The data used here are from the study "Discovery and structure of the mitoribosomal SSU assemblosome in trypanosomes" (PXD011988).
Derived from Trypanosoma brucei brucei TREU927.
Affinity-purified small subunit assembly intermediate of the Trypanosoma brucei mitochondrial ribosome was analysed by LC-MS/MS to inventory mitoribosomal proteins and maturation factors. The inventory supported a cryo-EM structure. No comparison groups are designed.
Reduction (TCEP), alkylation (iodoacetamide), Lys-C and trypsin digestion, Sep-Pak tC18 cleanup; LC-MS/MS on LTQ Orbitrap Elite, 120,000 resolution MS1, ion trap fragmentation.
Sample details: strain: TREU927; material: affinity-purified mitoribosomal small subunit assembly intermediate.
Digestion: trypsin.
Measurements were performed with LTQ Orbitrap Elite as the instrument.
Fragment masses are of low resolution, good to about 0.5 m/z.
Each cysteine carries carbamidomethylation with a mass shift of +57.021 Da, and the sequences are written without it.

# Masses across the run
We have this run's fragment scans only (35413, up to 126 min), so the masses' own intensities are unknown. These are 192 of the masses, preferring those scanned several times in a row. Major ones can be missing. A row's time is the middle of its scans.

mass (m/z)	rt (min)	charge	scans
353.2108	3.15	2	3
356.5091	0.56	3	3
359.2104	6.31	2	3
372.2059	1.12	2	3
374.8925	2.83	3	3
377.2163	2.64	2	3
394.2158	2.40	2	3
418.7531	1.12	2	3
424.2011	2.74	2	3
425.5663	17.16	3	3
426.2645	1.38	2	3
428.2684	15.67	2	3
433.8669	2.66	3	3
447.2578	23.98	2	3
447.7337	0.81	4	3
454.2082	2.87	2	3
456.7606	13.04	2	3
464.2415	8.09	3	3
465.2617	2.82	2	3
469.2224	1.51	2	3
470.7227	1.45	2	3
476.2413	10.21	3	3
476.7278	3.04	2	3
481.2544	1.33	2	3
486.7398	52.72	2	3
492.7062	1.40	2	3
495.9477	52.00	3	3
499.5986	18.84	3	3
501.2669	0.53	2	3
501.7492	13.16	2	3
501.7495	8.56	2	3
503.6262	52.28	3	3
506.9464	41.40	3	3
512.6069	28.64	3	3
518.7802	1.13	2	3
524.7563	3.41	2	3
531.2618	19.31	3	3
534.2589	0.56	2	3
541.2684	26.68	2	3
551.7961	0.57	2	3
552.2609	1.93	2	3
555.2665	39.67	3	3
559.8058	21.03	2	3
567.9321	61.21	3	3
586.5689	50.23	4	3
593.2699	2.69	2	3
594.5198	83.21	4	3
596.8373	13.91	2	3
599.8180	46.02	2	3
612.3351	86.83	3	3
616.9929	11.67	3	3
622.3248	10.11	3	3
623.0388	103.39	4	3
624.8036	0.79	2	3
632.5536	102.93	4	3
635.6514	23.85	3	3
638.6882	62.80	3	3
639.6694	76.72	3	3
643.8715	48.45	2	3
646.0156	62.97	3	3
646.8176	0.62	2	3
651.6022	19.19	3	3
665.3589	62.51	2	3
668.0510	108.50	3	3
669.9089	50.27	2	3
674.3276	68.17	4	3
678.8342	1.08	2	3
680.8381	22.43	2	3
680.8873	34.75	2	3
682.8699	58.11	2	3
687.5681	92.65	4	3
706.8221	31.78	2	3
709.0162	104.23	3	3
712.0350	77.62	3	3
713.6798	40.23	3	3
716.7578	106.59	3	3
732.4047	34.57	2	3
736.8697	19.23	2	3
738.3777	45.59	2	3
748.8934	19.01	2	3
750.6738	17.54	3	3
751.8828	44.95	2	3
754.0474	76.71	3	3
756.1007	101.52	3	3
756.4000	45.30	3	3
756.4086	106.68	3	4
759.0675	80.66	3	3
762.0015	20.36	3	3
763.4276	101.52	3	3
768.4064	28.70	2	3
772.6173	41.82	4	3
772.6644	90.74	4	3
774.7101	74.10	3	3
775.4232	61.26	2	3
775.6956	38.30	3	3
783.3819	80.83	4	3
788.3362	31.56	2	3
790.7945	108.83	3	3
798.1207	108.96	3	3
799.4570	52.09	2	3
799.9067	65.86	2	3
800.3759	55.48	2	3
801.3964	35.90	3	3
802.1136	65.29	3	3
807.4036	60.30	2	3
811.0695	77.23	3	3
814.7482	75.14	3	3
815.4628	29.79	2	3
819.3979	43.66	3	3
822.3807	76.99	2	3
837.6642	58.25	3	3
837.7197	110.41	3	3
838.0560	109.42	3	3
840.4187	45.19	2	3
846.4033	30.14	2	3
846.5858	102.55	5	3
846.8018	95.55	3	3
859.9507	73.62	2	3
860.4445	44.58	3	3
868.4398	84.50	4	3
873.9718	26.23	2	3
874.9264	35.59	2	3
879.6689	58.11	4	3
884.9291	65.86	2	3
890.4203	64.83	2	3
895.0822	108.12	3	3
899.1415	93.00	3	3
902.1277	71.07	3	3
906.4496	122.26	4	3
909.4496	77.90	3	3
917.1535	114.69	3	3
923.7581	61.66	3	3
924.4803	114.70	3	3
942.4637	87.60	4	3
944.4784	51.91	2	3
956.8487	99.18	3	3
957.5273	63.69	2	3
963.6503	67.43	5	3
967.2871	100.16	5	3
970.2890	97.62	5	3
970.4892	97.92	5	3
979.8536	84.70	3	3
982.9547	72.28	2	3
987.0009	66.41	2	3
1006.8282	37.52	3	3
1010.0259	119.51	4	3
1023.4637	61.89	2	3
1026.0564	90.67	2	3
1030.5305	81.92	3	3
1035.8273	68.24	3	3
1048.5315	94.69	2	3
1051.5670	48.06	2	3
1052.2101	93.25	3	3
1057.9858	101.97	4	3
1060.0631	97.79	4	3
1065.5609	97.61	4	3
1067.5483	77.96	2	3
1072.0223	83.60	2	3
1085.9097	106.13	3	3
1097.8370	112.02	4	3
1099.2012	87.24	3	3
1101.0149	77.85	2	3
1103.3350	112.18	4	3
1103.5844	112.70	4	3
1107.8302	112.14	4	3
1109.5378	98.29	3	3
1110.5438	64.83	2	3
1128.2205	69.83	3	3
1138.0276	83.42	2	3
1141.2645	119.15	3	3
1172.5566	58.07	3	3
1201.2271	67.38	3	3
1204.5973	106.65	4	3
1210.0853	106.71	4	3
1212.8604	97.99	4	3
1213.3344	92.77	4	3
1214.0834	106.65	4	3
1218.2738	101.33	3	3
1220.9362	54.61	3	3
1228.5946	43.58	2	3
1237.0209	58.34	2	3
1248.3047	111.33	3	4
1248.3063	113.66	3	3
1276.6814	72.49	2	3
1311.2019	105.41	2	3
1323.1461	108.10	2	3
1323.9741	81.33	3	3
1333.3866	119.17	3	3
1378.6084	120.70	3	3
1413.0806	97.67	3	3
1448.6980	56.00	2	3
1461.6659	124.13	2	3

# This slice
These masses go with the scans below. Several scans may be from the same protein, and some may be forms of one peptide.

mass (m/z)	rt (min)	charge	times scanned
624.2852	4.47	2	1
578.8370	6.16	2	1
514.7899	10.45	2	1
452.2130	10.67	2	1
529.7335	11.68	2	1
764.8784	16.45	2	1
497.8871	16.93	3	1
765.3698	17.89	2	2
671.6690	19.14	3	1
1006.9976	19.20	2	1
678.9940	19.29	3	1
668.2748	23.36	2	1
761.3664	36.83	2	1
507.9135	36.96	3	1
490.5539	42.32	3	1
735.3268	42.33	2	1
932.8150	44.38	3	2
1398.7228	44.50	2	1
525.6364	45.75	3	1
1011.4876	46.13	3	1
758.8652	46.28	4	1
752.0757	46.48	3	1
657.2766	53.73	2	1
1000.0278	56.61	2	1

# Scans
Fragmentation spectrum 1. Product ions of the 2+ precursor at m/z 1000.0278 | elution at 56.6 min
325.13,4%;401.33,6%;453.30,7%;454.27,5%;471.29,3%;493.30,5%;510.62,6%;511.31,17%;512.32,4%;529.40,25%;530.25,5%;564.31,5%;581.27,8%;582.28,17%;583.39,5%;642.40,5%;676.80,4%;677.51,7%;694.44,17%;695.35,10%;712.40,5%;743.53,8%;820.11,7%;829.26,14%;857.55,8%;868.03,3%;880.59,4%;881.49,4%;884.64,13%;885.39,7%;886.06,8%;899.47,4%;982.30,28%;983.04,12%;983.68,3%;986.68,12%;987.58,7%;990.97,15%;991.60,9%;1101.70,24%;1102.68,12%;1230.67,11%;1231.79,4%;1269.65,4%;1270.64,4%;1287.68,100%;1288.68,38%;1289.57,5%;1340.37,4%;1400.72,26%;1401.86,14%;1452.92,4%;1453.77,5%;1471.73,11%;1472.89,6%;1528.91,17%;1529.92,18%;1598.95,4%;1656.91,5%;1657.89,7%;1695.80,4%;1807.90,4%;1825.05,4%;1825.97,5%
Suggested sequence: QTIQGAIGEDENTIQLLR, probability 99%
From: Uncharacterized protein (Tb05.6E7.850, Q57U79)
Explained peaks: 401.33 -> y3; 529.40 -> y4; 642.40 -> y5; 743.53 -> y6; 857.55 -> y7; 986.68 -> y8; 1101.70 -> y9; 1230.67 -> y10; 1287.68 -> y11; 1400.72 -> y12; 1471.73 -> y13; 1528.91 -> y14; 1656.91 -> y15; 829.26 -> y15(2+); 471.29 -> b4; 712.40 -> b7; 1598.95 -> b15; 1825.05 -> b17; 1269.65 -> y11-H2O; 1270.64 -> y11-NH3; 325.13 -> b3-H2O; 453.30 -> b4-H2O; 581.27 -> b6-H2O; 582.28 -> b6-NH3; 694.44 -> b7-H2O; 880.59 -> b9-H2O; 881.49 -> b9-NH3; 1452.92 -> b14-H2O; 1807.90 -> b17-NH3; 511.31 -> b5-NH3 or y4-H2O; 990.97 -> parent-H2O(2+); 530.25 -> y4 M+1; 583.39 -> b6-NH3 M+1; 987.58 -> y8 M+1; 1102.68 -> y9 M+1; 1231.79 -> y10 M+1; 1288.68 -> y11 M+1; 1401.86 -> y12 M+1; 1472.89 -> y13 M+1; 1529.92 -> y14 M+1; 1825.97 -> b17 M+1

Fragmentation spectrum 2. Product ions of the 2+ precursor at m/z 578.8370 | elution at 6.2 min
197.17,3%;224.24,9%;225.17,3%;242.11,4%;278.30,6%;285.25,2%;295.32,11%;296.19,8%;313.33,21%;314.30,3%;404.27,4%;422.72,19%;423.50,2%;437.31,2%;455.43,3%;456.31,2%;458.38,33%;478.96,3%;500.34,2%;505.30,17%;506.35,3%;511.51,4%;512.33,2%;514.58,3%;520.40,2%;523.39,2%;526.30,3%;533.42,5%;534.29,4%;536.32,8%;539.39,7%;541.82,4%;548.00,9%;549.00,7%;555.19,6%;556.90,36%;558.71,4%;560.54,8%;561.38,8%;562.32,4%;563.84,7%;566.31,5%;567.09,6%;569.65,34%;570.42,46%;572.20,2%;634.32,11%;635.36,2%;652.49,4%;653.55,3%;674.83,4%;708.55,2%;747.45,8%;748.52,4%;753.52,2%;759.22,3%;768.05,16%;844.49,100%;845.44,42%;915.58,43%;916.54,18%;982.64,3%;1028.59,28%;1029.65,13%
Suggested sequence: KLAPIETTQR, probability 99%
From: Small ribosomal subunit protein mS41 (Tb10.26.0750, Q389L3)
Explained peaks: 404.27 -> y3; 505.30 -> y4; 634.32 -> y5; 747.45 -> y6; 844.49 -> y7; 422.72 -> y7(2+); 915.58 -> y8; 458.38 -> y8(2+); 1028.59 -> y9; 242.11 -> b2; 313.33 -> b3; 523.39 -> b5; 652.49 -> b6; 753.52 -> b7; 982.64 -> b9; 224.24 -> b2-H2O; 295.32 -> b3-H2O; 569.65 -> parent-H2O(2+); 748.52 -> y6 M+1; 845.44 -> y7 M+1; 916.54 -> y8 M+1; 1029.65 -> y9 M+1

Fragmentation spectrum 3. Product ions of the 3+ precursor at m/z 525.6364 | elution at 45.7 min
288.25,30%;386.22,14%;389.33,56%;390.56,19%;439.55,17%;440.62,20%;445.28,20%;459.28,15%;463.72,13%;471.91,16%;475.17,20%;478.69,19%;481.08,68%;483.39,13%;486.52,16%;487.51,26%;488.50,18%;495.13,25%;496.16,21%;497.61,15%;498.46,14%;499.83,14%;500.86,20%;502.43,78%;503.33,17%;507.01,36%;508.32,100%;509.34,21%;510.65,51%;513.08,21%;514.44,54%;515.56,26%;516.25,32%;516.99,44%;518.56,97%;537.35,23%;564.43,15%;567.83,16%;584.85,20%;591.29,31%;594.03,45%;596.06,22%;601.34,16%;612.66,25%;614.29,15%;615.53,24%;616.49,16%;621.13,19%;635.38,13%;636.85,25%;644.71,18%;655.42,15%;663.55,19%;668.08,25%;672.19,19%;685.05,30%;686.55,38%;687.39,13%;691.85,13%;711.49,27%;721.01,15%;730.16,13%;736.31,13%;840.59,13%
Suggested sequence: KLTVSCAEALITLR, probability 90%
From: Uncharacterized protein (Tb05.6E7.850, Q57U79)
Explained peaks: 288.25 -> y2; 389.33 -> y3; 502.43 -> y4; 615.53 -> y5; 686.55 -> y6; 445.28 -> b8(2+); 481.08 -> b9(2+); 537.35 -> b10(2+); 594.03 -> b11(2+); 644.71 -> b12(2+); 503.33 -> y4 M+1; 687.39 -> y6 M+1

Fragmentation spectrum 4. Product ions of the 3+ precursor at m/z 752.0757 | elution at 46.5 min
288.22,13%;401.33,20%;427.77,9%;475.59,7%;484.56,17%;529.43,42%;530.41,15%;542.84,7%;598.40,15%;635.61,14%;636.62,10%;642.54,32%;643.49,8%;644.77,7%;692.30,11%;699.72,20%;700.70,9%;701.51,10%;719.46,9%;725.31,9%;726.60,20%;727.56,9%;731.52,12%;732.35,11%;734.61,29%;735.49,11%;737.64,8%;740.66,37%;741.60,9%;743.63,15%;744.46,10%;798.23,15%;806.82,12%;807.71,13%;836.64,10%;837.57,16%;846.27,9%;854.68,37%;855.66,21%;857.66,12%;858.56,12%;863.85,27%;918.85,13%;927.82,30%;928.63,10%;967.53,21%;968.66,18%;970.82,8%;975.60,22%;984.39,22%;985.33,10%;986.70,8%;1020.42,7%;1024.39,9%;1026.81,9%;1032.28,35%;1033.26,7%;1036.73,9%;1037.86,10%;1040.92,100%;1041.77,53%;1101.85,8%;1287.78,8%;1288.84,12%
Against scan 1, this peptide measures about 255.16 Da heavier. The peaks in common include scan 1's y3, y4, y5, y6, y7, y8, y9 and y11. Moved by the same mass: that scan's b4 to 726.60 (b6 here), b7 to 967.53 (b9 here).
Suggested sequence: VRQTIQGAIGEDENTIQLLR, probability 99%
From: Uncharacterized protein (Tb05.6E7.850, Q57U79)
Explained peaks: 288.22 -> y2; 401.33 -> y3; 529.43 -> y4; 642.54 -> y5; 743.63 -> y6; 857.66 -> y7; 986.70 -> y8; 1101.85 -> y9; 1287.78 -> y11; 644.77 -> y11(2+); 719.46 -> y19(3+); 598.40 -> b5; 726.60 -> b6; 427.77 -> b8(2+); 967.53 -> b9; 484.56 -> b9(2+); 699.72 -> b13(2+); 863.85 -> b16(2+); 927.82 -> b17(2+); 984.39 -> b18(2+); 1040.92 -> b19(2+); 836.64 -> b8-H2O; 837.57 -> b8-NH3; 798.23 -> b15-H2O(2+); 854.68 -> b8 or b16-H2O(2+); 530.41 -> y4 M+1; 643.49 -> y5 M+1; 727.56 -> b6 M+1

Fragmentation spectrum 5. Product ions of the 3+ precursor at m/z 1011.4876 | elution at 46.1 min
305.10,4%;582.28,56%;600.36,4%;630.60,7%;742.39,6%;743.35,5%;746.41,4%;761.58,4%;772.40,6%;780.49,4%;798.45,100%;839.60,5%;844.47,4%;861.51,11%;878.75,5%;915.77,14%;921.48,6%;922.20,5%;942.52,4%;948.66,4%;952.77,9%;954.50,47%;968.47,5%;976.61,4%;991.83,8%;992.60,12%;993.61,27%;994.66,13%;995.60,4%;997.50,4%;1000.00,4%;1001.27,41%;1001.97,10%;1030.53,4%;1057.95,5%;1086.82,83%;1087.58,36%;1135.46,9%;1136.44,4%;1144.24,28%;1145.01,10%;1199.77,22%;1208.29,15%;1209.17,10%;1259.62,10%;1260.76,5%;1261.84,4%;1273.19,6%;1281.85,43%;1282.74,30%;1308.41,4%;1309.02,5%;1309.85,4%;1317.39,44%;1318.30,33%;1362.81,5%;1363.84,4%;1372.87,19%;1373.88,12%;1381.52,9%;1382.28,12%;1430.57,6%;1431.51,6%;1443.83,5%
Suggested sequence: TAVQAFQN(deam)GNPPERFDTKEEWLYYK, probability 98%
From: Small ribosomal subunit protein mS41 (Tb10.26.0750, Q389L3)
Explained peaks: 772.40 -> y5; 1030.53 -> y7; 1259.62 -> y9; 761.58 -> y11(2+); 839.60 -> y12(2+); 952.77 -> y14(2+); 1001.27 -> y15(2+); 1086.82 -> y17(2+); 1144.24 -> y18(2+); 1208.29 -> y19(2+); 1281.85 -> y20(2+); 1317.39 -> y21(2+); 1381.52 -> y22(2+); 954.50 -> y23(3+); 746.41 -> b7; 861.51 -> b8; 1001.97 -> b18(2+); 1443.83 -> b24(2+); 600.36 -> b6-H2O; 844.47 -> b8-NH3; 1135.46 -> y18-H2O(2+) or y18-NH3(2+); 1260.76 -> y9 M+1

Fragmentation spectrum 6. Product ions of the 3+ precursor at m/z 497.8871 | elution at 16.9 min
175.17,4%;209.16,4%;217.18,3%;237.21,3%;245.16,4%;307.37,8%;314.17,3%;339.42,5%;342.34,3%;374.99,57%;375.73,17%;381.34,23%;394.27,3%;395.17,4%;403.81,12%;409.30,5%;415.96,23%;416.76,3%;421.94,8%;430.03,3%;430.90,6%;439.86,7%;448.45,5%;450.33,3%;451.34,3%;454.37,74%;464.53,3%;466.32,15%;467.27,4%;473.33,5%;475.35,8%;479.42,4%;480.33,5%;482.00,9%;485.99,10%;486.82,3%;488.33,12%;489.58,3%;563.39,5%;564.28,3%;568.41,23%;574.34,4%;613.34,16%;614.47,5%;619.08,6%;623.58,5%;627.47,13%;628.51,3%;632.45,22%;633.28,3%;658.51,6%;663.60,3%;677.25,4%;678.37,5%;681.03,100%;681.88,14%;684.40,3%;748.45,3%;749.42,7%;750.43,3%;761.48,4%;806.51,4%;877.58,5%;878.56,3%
Suggested sequence: MPQWAECEERR, probability 99%
From: Small ribosomal subunit protein mS41 (Tb10.26.0750, Q389L3)
Explained peaks: 175.17 -> y1; 749.42 -> y5; 374.99 -> y5(2+); 439.86 -> y6(2+); 475.35 -> y7(2+); 568.41 -> y8(2+); 632.45 -> y9(2+); 421.94 -> y9(3+); 681.03 -> y10(2+); 454.37 -> y10(3+); 466.32 -> y7-H2O(2+); 750.43 -> y5 M+1

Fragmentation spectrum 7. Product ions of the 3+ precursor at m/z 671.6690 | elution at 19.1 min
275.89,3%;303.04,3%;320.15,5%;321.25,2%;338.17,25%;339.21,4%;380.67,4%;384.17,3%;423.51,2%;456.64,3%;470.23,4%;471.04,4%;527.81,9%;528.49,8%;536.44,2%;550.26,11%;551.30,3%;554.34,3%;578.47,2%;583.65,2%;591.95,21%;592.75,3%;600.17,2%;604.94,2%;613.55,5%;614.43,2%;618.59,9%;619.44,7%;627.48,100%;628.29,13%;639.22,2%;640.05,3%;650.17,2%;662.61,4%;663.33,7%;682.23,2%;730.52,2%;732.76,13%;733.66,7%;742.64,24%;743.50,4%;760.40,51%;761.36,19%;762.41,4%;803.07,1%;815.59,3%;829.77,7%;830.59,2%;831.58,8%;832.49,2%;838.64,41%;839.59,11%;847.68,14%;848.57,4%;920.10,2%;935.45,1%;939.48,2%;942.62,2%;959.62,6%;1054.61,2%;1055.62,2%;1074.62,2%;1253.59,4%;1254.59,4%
Suggested sequence: YRPHQSGIDQAPLPDYR, probability 99%
From: Small ribosomal subunit protein mS41 (Tb10.26.0750, Q389L3)
Explained peaks: 338.17 -> y2; 550.26 -> y4; 663.33 -> y5; 760.40 -> y6; 380.67 -> y6(2+); 831.58 -> y7; 959.62 -> y8; 1074.62 -> y9; 730.52 -> y13(2+); 847.68 -> y15(2+); 554.34 -> b4; 682.23 -> b5; 939.48 -> b8; 470.23 -> b8(2+); 1054.61 -> b9; 527.81 -> b9(2+); 591.95 -> b10(2+); 1253.59 -> b11; 627.48 -> b11(2+); 732.76 -> b13(2+); 838.64 -> b15(2+); 618.59 -> b11-H2O(2+); 551.30 -> y4 M+1; 761.36 -> y6 M+1; 832.49 -> y7 M+1; 1055.62 -> b9 M+1

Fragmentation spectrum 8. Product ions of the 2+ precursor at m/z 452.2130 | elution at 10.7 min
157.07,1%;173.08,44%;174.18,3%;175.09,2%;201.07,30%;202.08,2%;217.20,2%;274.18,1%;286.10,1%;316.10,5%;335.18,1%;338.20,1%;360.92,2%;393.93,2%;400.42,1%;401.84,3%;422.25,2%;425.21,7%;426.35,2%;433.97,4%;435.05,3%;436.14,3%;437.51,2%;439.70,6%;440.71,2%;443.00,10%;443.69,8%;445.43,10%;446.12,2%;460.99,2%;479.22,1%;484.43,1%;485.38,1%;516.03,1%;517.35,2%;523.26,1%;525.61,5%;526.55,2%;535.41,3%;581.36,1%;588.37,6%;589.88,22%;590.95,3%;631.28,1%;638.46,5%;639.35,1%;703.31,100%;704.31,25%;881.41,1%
Suggested sequence: TVDYSYR, probability 99%
From: Small ribosomal subunit protein mS41 (Tb10.26.0750, Q389L3)
Explained peaks: 175.09 -> y1; 338.20 -> y2; 425.21 -> y3; 588.37 -> y4; 703.31 -> y5; 401.84 -> y6(2+); 201.07 -> b2; 316.10 -> b3; 479.22 -> b4; 173.08 -> a2; 443.00 -> parent-H2O(2+); 426.35 -> y3 M+1; 704.31 -> y5 M+1

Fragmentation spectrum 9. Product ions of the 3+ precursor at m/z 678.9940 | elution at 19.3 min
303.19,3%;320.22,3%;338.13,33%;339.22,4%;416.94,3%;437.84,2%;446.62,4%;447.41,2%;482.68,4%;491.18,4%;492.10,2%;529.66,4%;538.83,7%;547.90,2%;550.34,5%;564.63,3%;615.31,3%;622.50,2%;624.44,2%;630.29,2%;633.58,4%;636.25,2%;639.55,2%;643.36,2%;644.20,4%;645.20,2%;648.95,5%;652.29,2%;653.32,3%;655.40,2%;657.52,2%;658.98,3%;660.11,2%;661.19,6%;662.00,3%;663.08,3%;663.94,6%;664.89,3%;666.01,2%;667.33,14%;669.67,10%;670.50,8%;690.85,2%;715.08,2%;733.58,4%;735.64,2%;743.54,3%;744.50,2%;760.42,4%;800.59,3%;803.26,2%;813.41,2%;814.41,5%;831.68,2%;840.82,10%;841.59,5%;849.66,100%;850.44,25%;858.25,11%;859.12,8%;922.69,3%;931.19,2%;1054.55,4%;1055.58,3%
Against scan 7, the neutral mass is about 21.98 Da heavier. Recurring here: scan 7's y2, y4 and y6. Moved by the same mass, divided by the ion's charge: that scan's b9(2+) to 538.83, b15(2+) to 849.66, y15(2+) to 858.25.
Suggested sequence: YRPHQSGIDQAPLPDYR and a sodium ion in place of a proton (+21.982 Da), position not fixed by the fragments, probability 90%
From: Small ribosomal subunit protein mS41 (Tb10.26.0750, Q389L3)
Explained peaks: 338.13 -> y2; 550.34 -> y4; 760.42 -> y6; 858.25 -> y15(2+); 538.83 -> b9(2+); 849.66 -> b15(2+); 303.19 -> b2-NH3; 840.82 -> b15-H2O(2+) or b15-NH3(2+)

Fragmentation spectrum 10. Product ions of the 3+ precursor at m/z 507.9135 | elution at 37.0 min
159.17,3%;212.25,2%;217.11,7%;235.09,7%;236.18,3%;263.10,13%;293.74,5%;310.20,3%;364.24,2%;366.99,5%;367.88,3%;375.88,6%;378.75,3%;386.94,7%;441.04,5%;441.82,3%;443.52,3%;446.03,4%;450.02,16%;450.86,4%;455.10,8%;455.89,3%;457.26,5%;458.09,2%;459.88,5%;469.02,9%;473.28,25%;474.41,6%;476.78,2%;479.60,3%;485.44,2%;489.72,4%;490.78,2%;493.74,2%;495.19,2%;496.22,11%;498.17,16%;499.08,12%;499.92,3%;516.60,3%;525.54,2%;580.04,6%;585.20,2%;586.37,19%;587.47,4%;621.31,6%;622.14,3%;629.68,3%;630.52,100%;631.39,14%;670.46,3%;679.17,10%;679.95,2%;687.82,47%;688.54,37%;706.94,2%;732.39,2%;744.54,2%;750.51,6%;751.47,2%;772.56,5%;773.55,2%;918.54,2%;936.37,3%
Suggested sequence: FDTKEEWLYYK, probability 99%
From: Small ribosomal subunit protein mS41 (Tb10.26.0750, Q389L3)
Explained peaks: 310.20 -> y2; 473.28 -> y3; 586.37 -> y4; 772.56 -> y5; 630.52 -> y9(2+); 687.82 -> y10(2+); 263.10 -> b2; 364.24 -> b3; 621.31 -> b5; 375.88 -> b6(2+); 936.37 -> b7; 469.02 -> b7(2+); 688.54 -> b10(2+); 732.39 -> b6-H2O; 235.09 -> a2; 159.17 -> Imm-W; 474.41 -> y3 M+1; 587.47 -> y4 M+1; 622.14 -> b5 M+1; 773.55 -> y5 M+1

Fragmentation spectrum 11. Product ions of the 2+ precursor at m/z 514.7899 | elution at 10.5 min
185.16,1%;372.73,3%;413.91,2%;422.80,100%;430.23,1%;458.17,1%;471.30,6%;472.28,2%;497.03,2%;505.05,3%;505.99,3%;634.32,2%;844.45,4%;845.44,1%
Against scan 2, this peptide measures about 128.09 Da lighter. Recurring here: scan 2's y4, y7 and y7(2+). Moved by the same mass: that scan's b3 to 185.16 (b2 here).
Suggested sequence: LAPIETTQR, probability 99%
From: Small ribosomal subunit protein mS41 (Tb10.26.0750, Q389L3)
Explained peaks: 505.05 -> y4; 844.45 -> y7; 422.80 -> y7(2+); 185.16 -> b2; 413.91 -> y7-H2O(2+); 505.99 -> parent-H2O(2+); 845.44 -> y7 M+1

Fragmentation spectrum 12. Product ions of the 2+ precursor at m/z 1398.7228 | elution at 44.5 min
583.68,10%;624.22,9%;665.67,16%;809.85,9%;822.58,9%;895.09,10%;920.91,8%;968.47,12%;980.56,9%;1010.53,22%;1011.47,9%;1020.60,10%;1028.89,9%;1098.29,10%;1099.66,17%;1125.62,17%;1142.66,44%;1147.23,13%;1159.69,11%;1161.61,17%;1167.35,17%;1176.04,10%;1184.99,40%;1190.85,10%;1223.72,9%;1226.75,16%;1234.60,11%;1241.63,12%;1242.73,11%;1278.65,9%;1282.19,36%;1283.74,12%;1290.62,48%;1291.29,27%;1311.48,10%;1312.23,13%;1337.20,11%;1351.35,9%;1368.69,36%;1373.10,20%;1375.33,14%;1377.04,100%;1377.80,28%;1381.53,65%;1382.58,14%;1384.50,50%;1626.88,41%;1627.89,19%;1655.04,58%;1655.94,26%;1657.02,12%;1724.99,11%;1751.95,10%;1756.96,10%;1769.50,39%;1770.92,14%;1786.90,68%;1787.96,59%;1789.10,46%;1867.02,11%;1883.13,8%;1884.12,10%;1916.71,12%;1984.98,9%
Suggested sequence: SEIVPQSIRPPTSYVPNHETFLER, probability 90%
From: Small ribosomal subunit protein mS41 (Tb10.26.0750, Q389L3)
Explained peaks: 665.67 -> y5; 1142.66 -> y9; 1241.63 -> y10; 1786.90 -> y15; 1028.89 -> y17(2+); 1184.99 -> y20(2+); 1290.62 -> y22(2+); 1010.53 -> b9; 1655.04 -> b15; 1751.95 -> b16; 1190.85 -> b21(2+); 1125.62 -> y9-NH3; 1223.72 -> y10-H2O; 1984.98 -> b18-H2O; 1011.47 -> b9 M+1; 1242.73 -> y10 M+1; 1655.94 -> b15 M+1; 1787.96 -> y15 M+1

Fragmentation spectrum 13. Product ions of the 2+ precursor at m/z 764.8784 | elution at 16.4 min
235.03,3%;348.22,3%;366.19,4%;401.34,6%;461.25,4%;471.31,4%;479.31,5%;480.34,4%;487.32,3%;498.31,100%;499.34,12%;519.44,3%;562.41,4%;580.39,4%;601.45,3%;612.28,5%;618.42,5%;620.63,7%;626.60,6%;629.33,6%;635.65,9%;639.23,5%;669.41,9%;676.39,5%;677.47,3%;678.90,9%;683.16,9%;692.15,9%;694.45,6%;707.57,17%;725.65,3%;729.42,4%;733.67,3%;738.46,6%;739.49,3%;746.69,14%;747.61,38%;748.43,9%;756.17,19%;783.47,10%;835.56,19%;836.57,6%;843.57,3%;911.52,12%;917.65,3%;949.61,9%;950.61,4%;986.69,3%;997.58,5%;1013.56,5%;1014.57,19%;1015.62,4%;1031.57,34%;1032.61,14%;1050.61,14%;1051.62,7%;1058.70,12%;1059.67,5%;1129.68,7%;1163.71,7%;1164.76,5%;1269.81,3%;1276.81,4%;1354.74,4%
Suggested sequence: TAVQAFQNGNPPER, probability 99%
From: Small ribosomal subunit protein mS41 (Tb10.26.0750, Q389L3)
Explained peaks: 401.34 -> y3; 498.31 -> y4; 612.28 -> y5; 669.41 -> y6; 783.47 -> y7; 911.52 -> y8; 1058.70 -> y9; 1129.68 -> y10; 629.33 -> y11(2+); 678.90 -> y12(2+); 471.31 -> b5; 618.42 -> b6; 917.65 -> b9; 1031.57 -> b10; 1354.74 -> b13; 601.45 -> b6-NH3; 729.42 -> b7-NH3; 843.57 -> b8-NH3; 1013.56 -> b10-H2O; 1014.57 -> b10-NH3; 756.17 -> parent-H2O(2+); 499.34 -> y4 M+1; 1015.62 -> b10-NH3 M+1; 1032.61 -> b10 M+1; 1059.67 -> y9 M+1

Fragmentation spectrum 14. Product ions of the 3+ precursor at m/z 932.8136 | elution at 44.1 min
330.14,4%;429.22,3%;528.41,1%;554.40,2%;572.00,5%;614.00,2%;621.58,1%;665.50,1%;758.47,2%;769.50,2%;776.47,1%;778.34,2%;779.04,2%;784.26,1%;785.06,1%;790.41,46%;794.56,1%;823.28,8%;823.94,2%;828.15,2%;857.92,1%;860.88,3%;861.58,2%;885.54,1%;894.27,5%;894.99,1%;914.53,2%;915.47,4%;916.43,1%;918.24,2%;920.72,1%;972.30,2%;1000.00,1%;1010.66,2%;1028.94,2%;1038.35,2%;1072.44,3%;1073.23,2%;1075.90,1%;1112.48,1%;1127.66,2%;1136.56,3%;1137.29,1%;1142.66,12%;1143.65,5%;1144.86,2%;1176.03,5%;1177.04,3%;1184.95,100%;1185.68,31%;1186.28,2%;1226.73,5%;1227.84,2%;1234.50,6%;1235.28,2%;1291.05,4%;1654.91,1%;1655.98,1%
Same neutral mass as scan 12, at another charge and at about the same time. The peaks in common include that scan's b9, b15, y9, y17(2+), y20(2+) and y22(2+).
Suggested sequence: SEIVPQSIRPPTSYVPNHETFLER, probability 99%
From: Small ribosomal subunit protein mS41 (Tb10.26.0750, Q389L3)
Explained peaks: 1142.66 -> y9; 572.00 -> y9(2+); 894.27 -> y15(2+); 972.30 -> y16(2+); 1028.94 -> y17(2+); 1072.44 -> y18(2+); 1136.56 -> y19(2+); 1184.95 -> y20(2+); 790.41 -> y20(3+); 1234.50 -> y21(2+); 823.28 -> y21(3+); 1291.05 -> y22(2+); 860.88 -> y22(3+); 330.14 -> b3; 429.22 -> b4; 1010.66 -> b9; 778.34 -> b14(2+); 1654.91 -> b15; 914.53 -> y7-NH3; 1143.65 -> y9 M+1; 1655.98 -> b15 M+1

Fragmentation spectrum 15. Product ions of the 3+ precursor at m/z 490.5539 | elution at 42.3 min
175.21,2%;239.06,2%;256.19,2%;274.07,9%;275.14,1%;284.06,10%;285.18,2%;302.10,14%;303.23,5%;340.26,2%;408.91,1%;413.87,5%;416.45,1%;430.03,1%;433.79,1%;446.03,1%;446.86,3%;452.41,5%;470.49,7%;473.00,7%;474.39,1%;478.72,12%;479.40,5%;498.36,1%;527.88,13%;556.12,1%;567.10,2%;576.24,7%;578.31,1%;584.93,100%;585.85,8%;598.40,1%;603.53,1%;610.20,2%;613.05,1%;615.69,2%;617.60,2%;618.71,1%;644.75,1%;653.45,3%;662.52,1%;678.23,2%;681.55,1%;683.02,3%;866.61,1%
Suggested sequence: DWNDLFTCDKR, probability 99%
From: Small ribosomal subunit protein mS41 (Tb10.26.0750, Q389L3)
Explained peaks: 175.21 -> y1; 340.26 -> y5(2+); 413.87 -> y6(2+); 470.49 -> y7(2+); 527.88 -> y8(2+); 584.93 -> y9(2+); 678.23 -> y10(2+); 452.41 -> y10(3+); 302.10 -> b2; 284.06 -> b2-H2O; 274.07 -> a2

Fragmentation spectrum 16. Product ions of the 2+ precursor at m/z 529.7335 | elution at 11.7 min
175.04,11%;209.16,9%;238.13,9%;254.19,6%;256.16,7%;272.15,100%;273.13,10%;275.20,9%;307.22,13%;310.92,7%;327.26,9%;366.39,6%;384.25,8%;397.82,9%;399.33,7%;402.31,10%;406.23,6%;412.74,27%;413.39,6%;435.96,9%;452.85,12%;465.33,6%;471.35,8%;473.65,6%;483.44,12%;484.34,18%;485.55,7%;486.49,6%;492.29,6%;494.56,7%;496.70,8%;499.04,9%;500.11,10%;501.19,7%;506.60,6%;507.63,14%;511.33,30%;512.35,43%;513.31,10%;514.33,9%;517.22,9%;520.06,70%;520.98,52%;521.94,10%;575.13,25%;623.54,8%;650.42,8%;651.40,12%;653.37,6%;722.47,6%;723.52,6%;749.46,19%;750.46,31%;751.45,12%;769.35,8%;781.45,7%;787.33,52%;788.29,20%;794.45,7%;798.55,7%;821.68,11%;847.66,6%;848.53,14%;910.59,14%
Suggested sequence: YTYM(ox)PDPR, probability 90%
From: Small ribosomal subunit protein mS41 (Tb10.26.0750, Q389L3)
Explained peaks: 175.04 -> y1; 272.15 -> y2; 484.34 -> y4; 794.45 -> y6; 397.82 -> y6(2+); 575.13 -> b4; 787.33 -> b6; 254.19 -> y2-H2O; 769.35 -> b6-H2O; 788.29 -> b6 M+1

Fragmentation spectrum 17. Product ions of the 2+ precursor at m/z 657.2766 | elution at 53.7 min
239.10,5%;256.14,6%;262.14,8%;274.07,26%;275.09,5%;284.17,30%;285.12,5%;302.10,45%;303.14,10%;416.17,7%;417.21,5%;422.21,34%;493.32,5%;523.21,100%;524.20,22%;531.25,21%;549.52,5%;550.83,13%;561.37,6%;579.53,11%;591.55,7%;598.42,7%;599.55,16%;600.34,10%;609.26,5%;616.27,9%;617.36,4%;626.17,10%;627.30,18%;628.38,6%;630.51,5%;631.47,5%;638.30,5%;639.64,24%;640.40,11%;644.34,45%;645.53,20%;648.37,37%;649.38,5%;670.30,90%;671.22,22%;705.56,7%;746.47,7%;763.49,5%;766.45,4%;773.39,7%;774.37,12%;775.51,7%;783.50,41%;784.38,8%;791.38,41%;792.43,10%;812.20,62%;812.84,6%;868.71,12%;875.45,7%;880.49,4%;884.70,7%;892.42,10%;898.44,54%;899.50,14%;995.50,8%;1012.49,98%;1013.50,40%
Suggested sequence: DWNDLFTCDK, probability 99%
From: Small ribosomal subunit protein mS41 (Tb10.26.0750, Q389L3)
Explained peaks: 262.14 -> y2; 422.21 -> y3; 523.21 -> y4; 670.30 -> y5; 783.50 -> y6; 898.44 -> y7; 1012.49 -> y8; 302.10 -> b2; 416.17 -> b3; 531.25 -> b4; 644.34 -> b5; 791.38 -> b6; 892.42 -> b7; 766.45 -> y6-NH3; 880.49 -> y7-H2O; 995.50 -> y8-NH3; 284.17 -> b2-H2O; 627.30 -> b5-NH3; 773.39 -> b6-H2O; 774.37 -> b6-NH3; 875.45 -> b7-NH3; 274.07 -> a2; 616.27 -> a5; 648.37 -> parent-H2O(2+); 524.20 -> y4 M+1; 628.38 -> b5-NH3 M+1; 645.53 -> b5 M+1; 671.22 -> y5 M+1; 775.51 -> b6-NH3 M+1; 784.38 -> y6 M+1; 792.43 -> b6 M+1; 899.50 -> y7 M+1; 1013.50 -> y8 M+1

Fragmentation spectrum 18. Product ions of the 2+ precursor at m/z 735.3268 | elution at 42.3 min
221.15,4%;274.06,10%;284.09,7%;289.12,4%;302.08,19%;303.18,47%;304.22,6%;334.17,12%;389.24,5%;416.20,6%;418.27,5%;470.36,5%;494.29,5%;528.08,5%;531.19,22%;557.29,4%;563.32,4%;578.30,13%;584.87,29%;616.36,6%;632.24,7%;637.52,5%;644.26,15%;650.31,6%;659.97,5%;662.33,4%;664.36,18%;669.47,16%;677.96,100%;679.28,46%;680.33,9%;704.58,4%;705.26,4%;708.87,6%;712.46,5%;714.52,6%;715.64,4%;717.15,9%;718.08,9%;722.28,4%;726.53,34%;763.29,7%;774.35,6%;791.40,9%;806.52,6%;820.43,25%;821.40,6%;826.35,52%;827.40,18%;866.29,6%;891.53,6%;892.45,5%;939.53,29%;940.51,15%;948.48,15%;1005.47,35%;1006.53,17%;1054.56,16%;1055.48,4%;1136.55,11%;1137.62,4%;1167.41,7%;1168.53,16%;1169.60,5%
The same neutral mass as scan 15, at another charge and at about the same time. Recurring here: scan 15's b2, y7(2+), y9(2+) and y10(2+).
Suggested sequence: DWNDLFTCDKR, probability 99%
From: Small ribosomal subunit protein mS41 (Tb10.26.0750, Q389L3)
Explained peaks: 303.18 -> y2; 418.27 -> y3; 578.30 -> y4; 679.28 -> y5; 826.35 -> y6; 939.53 -> y7; 470.36 -> y7(2+); 1054.56 -> y8; 1168.53 -> y9; 584.87 -> y9(2+); 677.96 -> y10(2+); 302.08 -> b2; 416.20 -> b3; 531.19 -> b4; 644.26 -> b5; 791.40 -> b6; 1167.41 -> b9; 662.33 -> y5-NH3; 284.09 -> b2-H2O; 774.35 -> b6-NH3; 274.06 -> a2; 616.36 -> a5; 763.29 -> a6; 726.53 -> parent-H2O(2+); 680.33 -> y5 M+1; 827.40 -> y6 M+1; 940.51 -> y7 M+1; 1055.48 -> y8 M+1; 1169.60 -> y9 M+1

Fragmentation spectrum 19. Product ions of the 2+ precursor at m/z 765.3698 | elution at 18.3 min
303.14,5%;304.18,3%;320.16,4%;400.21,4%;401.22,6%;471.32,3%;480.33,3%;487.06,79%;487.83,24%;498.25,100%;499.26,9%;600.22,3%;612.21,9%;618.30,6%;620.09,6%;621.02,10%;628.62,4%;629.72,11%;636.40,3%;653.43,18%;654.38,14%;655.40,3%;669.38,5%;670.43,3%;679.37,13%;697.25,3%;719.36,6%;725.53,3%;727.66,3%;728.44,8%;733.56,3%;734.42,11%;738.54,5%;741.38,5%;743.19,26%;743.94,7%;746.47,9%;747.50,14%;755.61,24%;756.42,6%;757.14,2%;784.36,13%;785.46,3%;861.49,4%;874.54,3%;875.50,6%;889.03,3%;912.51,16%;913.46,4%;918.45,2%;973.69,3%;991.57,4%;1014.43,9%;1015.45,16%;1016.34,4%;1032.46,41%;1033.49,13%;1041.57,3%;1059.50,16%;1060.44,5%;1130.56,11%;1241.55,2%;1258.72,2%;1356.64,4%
Compared with scan 13, the neutral mass is about 0.98 Da heavier. Shared peaks include that scan's b5, b6, y3, y4, y5, y6, y11(2+) and y12(2+).
Suggested sequence: TAVQAFQN(deam)GNPPER, probability 99%
From: Small ribosomal subunit protein mS41 (Tb10.26.0750, Q389L3)
Explained peaks: 304.18 -> y2; 401.22 -> y3; 498.25 -> y4; 612.21 -> y5; 669.38 -> y6; 784.36 -> y7; 912.51 -> y8; 1059.50 -> y9; 1130.56 -> y10; 1258.72 -> y11; 629.72 -> y11(2+); 679.37 -> y12(2+); 400.21 -> b4; 471.32 -> b5; 618.30 -> b6; 746.47 -> b7; 861.49 -> b8; 918.45 -> b9; 1032.46 -> b10; 480.33 -> y4-H2O; 1041.57 -> y9-H2O; 1241.55 -> y11-NH3; 621.02 -> y11-H2O(2+); 600.22 -> b6-H2O; 728.44 -> b7-H2O; 1014.43 -> b10-H2O; 1015.45 -> b10-NH3; 499.26 -> y4 M+1; 670.43 -> y6 M+1; 785.46 -> y7 M+1; 913.46 -> y8 M+1; 1016.34 -> b10-NH3 M+1; 1033.49 -> b10 M+1; 1060.44 -> y9 M+1

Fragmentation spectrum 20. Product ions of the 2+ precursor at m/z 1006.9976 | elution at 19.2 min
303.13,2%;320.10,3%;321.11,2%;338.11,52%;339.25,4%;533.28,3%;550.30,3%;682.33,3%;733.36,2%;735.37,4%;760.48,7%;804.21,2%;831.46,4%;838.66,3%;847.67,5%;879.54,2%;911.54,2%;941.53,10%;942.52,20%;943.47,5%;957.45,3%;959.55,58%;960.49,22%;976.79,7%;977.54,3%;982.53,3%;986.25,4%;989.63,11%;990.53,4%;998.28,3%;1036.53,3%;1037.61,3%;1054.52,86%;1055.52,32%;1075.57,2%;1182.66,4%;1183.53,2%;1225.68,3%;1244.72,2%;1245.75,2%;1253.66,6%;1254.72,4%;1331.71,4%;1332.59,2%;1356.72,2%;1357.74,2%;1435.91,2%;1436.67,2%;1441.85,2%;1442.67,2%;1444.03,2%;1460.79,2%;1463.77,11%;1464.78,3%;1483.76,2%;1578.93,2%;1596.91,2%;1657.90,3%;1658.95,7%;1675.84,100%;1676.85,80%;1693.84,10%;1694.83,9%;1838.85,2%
Same neutral mass as scan 7, at another charge and at about the same time. The peaks in common include that scan's b9, b11, y2, y4, y6, y7, y8 and y15(2+).
Suggested sequence: YRPHQSGIDQAPLPDYR, probability 99%
From: Small ribosomal subunit protein mS41 (Tb10.26.0750, Q389L3)
Explained peaks: 338.11 -> y2; 550.30 -> y4; 760.48 -> y6; 831.46 -> y7; 959.55 -> y8; 1331.71 -> y12; 1693.84 -> y15; 847.67 -> y15(2+); 682.33 -> b5; 1054.52 -> b9; 1182.66 -> b10; 1253.66 -> b11; 1463.77 -> b13; 1675.84 -> b15; 1838.85 -> b16; 533.28 -> y4-NH3; 941.53 -> y8-H2O; 942.52 -> y8-NH3; 1442.67 -> y13-NH3; 303.13 -> b2-NH3; 1036.53 -> b9-H2O; 1657.90 -> b15-H2O; 1658.95 -> b15-NH3; 911.54 -> a8; 1225.68 -> a11; 943.47 -> y8-NH3 M+1; 960.49 -> y8 M+1; 1055.52 -> b9 M+1; 1183.53 -> b10 M+1; 1254.72 -> b11 M+1; 1464.78 -> b13 M+1; 1676.85 -> b15 M+1; 1694.83 -> y15 M+1

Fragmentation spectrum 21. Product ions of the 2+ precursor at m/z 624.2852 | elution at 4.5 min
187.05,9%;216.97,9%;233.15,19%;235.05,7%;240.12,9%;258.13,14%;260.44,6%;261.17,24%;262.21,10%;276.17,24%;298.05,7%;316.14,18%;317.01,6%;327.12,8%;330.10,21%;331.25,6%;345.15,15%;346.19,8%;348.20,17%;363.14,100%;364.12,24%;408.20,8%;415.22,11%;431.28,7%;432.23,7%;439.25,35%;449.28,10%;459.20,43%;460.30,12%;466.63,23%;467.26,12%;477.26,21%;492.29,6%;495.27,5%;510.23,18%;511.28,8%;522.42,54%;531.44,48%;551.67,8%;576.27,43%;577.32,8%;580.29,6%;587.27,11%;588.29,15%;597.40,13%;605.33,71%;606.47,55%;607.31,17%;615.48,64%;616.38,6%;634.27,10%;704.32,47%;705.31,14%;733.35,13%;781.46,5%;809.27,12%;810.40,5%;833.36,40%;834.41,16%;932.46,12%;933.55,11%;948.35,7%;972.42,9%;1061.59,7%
Suggested sequence: GEEVEQHYTR, probability 99%
From: Uncharacterized protein (Tb05.6E7.850, Q57U79)
Explained peaks: 276.17 -> y2; 439.25 -> y3; 576.27 -> y4; 704.32 -> y5; 833.36 -> y6; 932.46 -> y7; 466.63 -> y7(2+); 1061.59 -> y8; 531.44 -> y8(2+); 187.05 -> b2; 316.14 -> b3; 415.22 -> b4; 809.27 -> b7; 972.42 -> b8; 258.13 -> y2-H2O; 408.20 -> y6-H2O(2+); 522.42 -> y8-H2O(2+); 298.05 -> b3-H2O; 615.48 -> parent-H2O(2+); 577.32 -> y4 M+1; 705.31 -> y5 M+1; 810.40 -> b7 M+1; 834.41 -> y6 M+1

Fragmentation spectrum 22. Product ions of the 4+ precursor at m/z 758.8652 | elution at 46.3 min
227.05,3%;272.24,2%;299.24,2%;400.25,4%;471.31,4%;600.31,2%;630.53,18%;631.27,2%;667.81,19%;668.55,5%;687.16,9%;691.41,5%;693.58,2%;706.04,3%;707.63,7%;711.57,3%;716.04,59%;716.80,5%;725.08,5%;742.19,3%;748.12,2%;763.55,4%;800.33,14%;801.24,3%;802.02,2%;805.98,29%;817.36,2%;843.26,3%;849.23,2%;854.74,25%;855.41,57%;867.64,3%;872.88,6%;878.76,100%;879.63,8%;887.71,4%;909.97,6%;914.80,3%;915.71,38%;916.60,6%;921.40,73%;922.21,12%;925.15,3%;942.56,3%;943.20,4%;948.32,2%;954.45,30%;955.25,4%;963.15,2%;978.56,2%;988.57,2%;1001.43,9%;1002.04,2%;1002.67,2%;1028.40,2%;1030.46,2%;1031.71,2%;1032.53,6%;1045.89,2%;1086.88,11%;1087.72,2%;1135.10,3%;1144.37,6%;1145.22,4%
Same neutral mass as scan 5, at another charge and at about the same time. Shared peaks include scan 5's y7, y15(2+), y17(2+) and y23(3+).
Suggested sequence: TAVQAFQN(deam)GNPPERFDTKEEWLYYK, probability 55% or TAVQAFQNGN(deam)PPERFDTKEEWLYYK, probability 20%
Too few site-determining ions to place the modification firmly.
From: Small ribosomal subunit protein mS41 (Tb10.26.0750, Q389L3), if the peptide is right
Explained peaks (first sequence): 1030.46 -> y7; 630.53 -> y9(2+); 1001.43 -> y15(2+); 667.81 -> y15(3+); 1086.88 -> y17(2+); 805.98 -> y19(3+); 921.40 -> y22(3+); 954.45 -> y23(3+); 272.24 -> b3; 400.25 -> b4; 471.31 -> b5; 1032.53 -> b10; 887.71 -> b16(2+); 600.31 -> b6-H2O

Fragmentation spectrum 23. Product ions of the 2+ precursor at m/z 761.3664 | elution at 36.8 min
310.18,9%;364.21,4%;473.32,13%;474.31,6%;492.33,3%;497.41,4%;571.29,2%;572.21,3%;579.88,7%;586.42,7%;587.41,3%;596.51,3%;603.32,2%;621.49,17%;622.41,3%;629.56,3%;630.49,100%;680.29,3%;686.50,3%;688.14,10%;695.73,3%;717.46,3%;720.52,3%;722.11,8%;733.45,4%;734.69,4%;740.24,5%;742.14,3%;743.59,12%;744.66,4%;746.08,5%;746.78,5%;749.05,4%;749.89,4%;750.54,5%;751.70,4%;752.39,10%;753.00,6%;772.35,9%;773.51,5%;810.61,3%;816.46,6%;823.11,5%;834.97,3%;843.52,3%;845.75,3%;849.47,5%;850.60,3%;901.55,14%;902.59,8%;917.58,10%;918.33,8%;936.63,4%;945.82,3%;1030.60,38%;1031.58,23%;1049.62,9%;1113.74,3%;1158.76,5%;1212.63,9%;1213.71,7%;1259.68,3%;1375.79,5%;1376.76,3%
Same neutral mass as scan 10, in a different charge state and at about the same time. Recurring here: that scan's b3, b7, y2, y3, y4, y5, y9(2+) and y10(2+).
Suggested sequence: FDTKEEWLYYK, probability 99%
From: Small ribosomal subunit protein mS41 (Tb10.26.0750, Q389L3)
Explained peaks: 310.18 -> y2; 473.32 -> y3; 586.42 -> y4; 772.35 -> y5; 901.55 -> y6; 1030.60 -> y7; 1158.76 -> y8; 579.88 -> y8(2+); 1259.68 -> y9; 630.49 -> y9(2+); 688.14 -> y10(2+); 364.21 -> b3; 492.33 -> b4; 750.54 -> b6; 936.63 -> b7; 1049.62 -> b8; 1212.63 -> b9; 1375.79 -> b10; 603.32 -> b5-H2O; 733.45 -> b6-NH3; 621.49 -> b5 or y9-H2O(2+); 752.39 -> parent-H2O(2+); 587.41 -> y4 M+1; 773.51 -> y5 M+1; 902.59 -> y6 M+1; 1213.71 -> b9 M+1; 1376.76 -> b10 M+1

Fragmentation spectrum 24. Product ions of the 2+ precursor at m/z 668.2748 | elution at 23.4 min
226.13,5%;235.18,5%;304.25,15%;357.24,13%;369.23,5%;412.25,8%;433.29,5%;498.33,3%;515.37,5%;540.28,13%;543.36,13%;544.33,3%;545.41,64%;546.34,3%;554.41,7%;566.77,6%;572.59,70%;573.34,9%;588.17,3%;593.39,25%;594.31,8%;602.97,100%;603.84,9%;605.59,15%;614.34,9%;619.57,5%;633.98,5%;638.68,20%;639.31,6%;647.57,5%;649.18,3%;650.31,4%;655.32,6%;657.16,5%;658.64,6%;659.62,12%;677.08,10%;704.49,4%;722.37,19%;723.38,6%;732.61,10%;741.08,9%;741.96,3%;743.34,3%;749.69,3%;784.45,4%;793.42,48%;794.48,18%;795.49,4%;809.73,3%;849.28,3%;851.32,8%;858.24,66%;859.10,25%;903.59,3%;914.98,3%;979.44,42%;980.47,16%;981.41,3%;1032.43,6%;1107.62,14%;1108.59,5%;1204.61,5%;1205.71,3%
Compared with scan 6, the neutral mass is about 156.10 Da lighter. Moved by the same mass, divided by the ion's charge: scan 6's y5 to 593.39 (y4 here), y9(2+) to 554.41 (y8(2+) here), y10(2+) to 602.97 (y9(2+) here).
Suggested sequence: MPQWAECEER, probability 99%
From: Small ribosomal subunit protein mS41 (Tb10.26.0750, Q389L3)
Explained peaks: 304.25 -> y2; 433.29 -> y3; 593.39 -> y4; 722.37 -> y5; 793.42 -> y6; 979.44 -> y7; 1107.62 -> y8; 554.41 -> y8(2+); 1204.61 -> y9; 602.97 -> y9(2+); 357.24 -> b3; 543.36 -> b4; 614.34 -> b5; 743.34 -> b6; 1032.43 -> b8; 545.41 -> y8-H2O(2+); 515.37 -> a4; 659.62 -> parent-H2O(2+); 544.33 -> b4 M+1; 594.31 -> y4 M+1; 723.38 -> y5 M+1; 794.48 -> y6 M+1; 980.47 -> y7 M+1; 1108.59 -> y8 M+1; 1205.71 -> y9 M+1

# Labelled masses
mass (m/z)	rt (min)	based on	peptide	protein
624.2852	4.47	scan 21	GEEVEQHYTR	Tb05.6E7.850
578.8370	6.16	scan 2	KLAPIETTQR	Small ribosomal subunit protein mS41 (Q389L3)
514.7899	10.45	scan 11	LAPIETTQR	Small ribosomal subunit protein mS41 (Q389L3)
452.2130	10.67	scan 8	TVDYSYR	Small ribosomal subunit protein mS41 (Q389L3)
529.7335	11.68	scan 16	YTYM(ox)PDPR	Small ribosomal subunit protein mS41 (Q389L3)
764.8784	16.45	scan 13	TAVQAFQNGNPPER	Small ribosomal subunit protein mS41 (Q389L3)
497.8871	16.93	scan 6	MPQWAECEERR	Small ribosomal subunit protein mS41 (Q389L3)
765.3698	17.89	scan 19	TAVQAFQN(deam)GNPPER	Small ribosomal subunit protein mS41 (Q389L3)
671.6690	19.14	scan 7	YRPHQSGIDQAPLPDYR	Small ribosomal subunit protein mS41 (Q389L3)
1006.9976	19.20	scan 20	YRPHQSGIDQAPLPDYR	Small ribosomal subunit protein mS41 (Q389L3)
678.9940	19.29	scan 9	YRPHQSGIDQAPLPDYR + a sodium ion in place of a proton (+21.982 Da) (site open)	Small ribosomal subunit protein mS41 (Q389L3)
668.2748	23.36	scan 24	MPQWAECEER	Small ribosomal subunit protein mS41 (Q389L3)
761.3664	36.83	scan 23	FDTKEEWLYYK	Small ribosomal subunit protein mS41 (Q389L3)
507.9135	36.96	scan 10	FDTKEEWLYYK	Small ribosomal subunit protein mS41 (Q389L3)
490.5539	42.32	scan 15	DWNDLFTCDKR	Small ribosomal subunit protein mS41 (Q389L3)
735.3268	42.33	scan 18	DWNDLFTCDKR	Small ribosomal subunit protein mS41 (Q389L3)
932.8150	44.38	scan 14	SEIVPQSIRPPTSYVPNHETFLER	Small ribosomal subunit protein mS41 (Q389L3)
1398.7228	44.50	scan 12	SEIVPQSIRPPTSYVPNHETFLER	Small ribosomal subunit protein mS41 (Q389L3)
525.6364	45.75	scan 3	KLTVSCAEALITLR	Tb05.6E7.850
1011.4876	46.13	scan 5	TAVQAFQN(deam)GNPPERFDTKEEWLYYK	Small ribosomal subunit protein mS41 (Q389L3)
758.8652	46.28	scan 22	TAVQAFQN(deam)GNPPERFDTKEEWLYYK (uncertain)	Small ribosomal subunit protein mS41 (Q389L3), if the peptide is right
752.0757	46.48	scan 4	VRQTIQGAIGEDENTIQLLR	Tb05.6E7.850
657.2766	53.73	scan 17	DWNDLFTCDK	Small ribosomal subunit protein mS41 (Q389L3)
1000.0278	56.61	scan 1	QTIQGAIGEDENTIQLLR	Tb05.6E7.850

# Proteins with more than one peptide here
- Scans 1, 3, 4 and 21: 4 peptides of Uncharacterized protein (Tb05.6E7.850, Q57U79). These scans cover residues 576-585, 624-637 and 692-711 of its 731 residues.
- Scans 2, 5, 6, 7, 8, 9, 10, 11, 12, 13, 14, 15, 16, 17, 18, 19, 20, 23 and 24: 13 peptides of Small ribosomal subunit protein mS41 (Tb10.26.0750, Q389L3). These scans cover residues 21-62, 80-90, 107-131, 135-141, 150-166 and 171-181 of its 187 residues. Scan 22 may belong here too.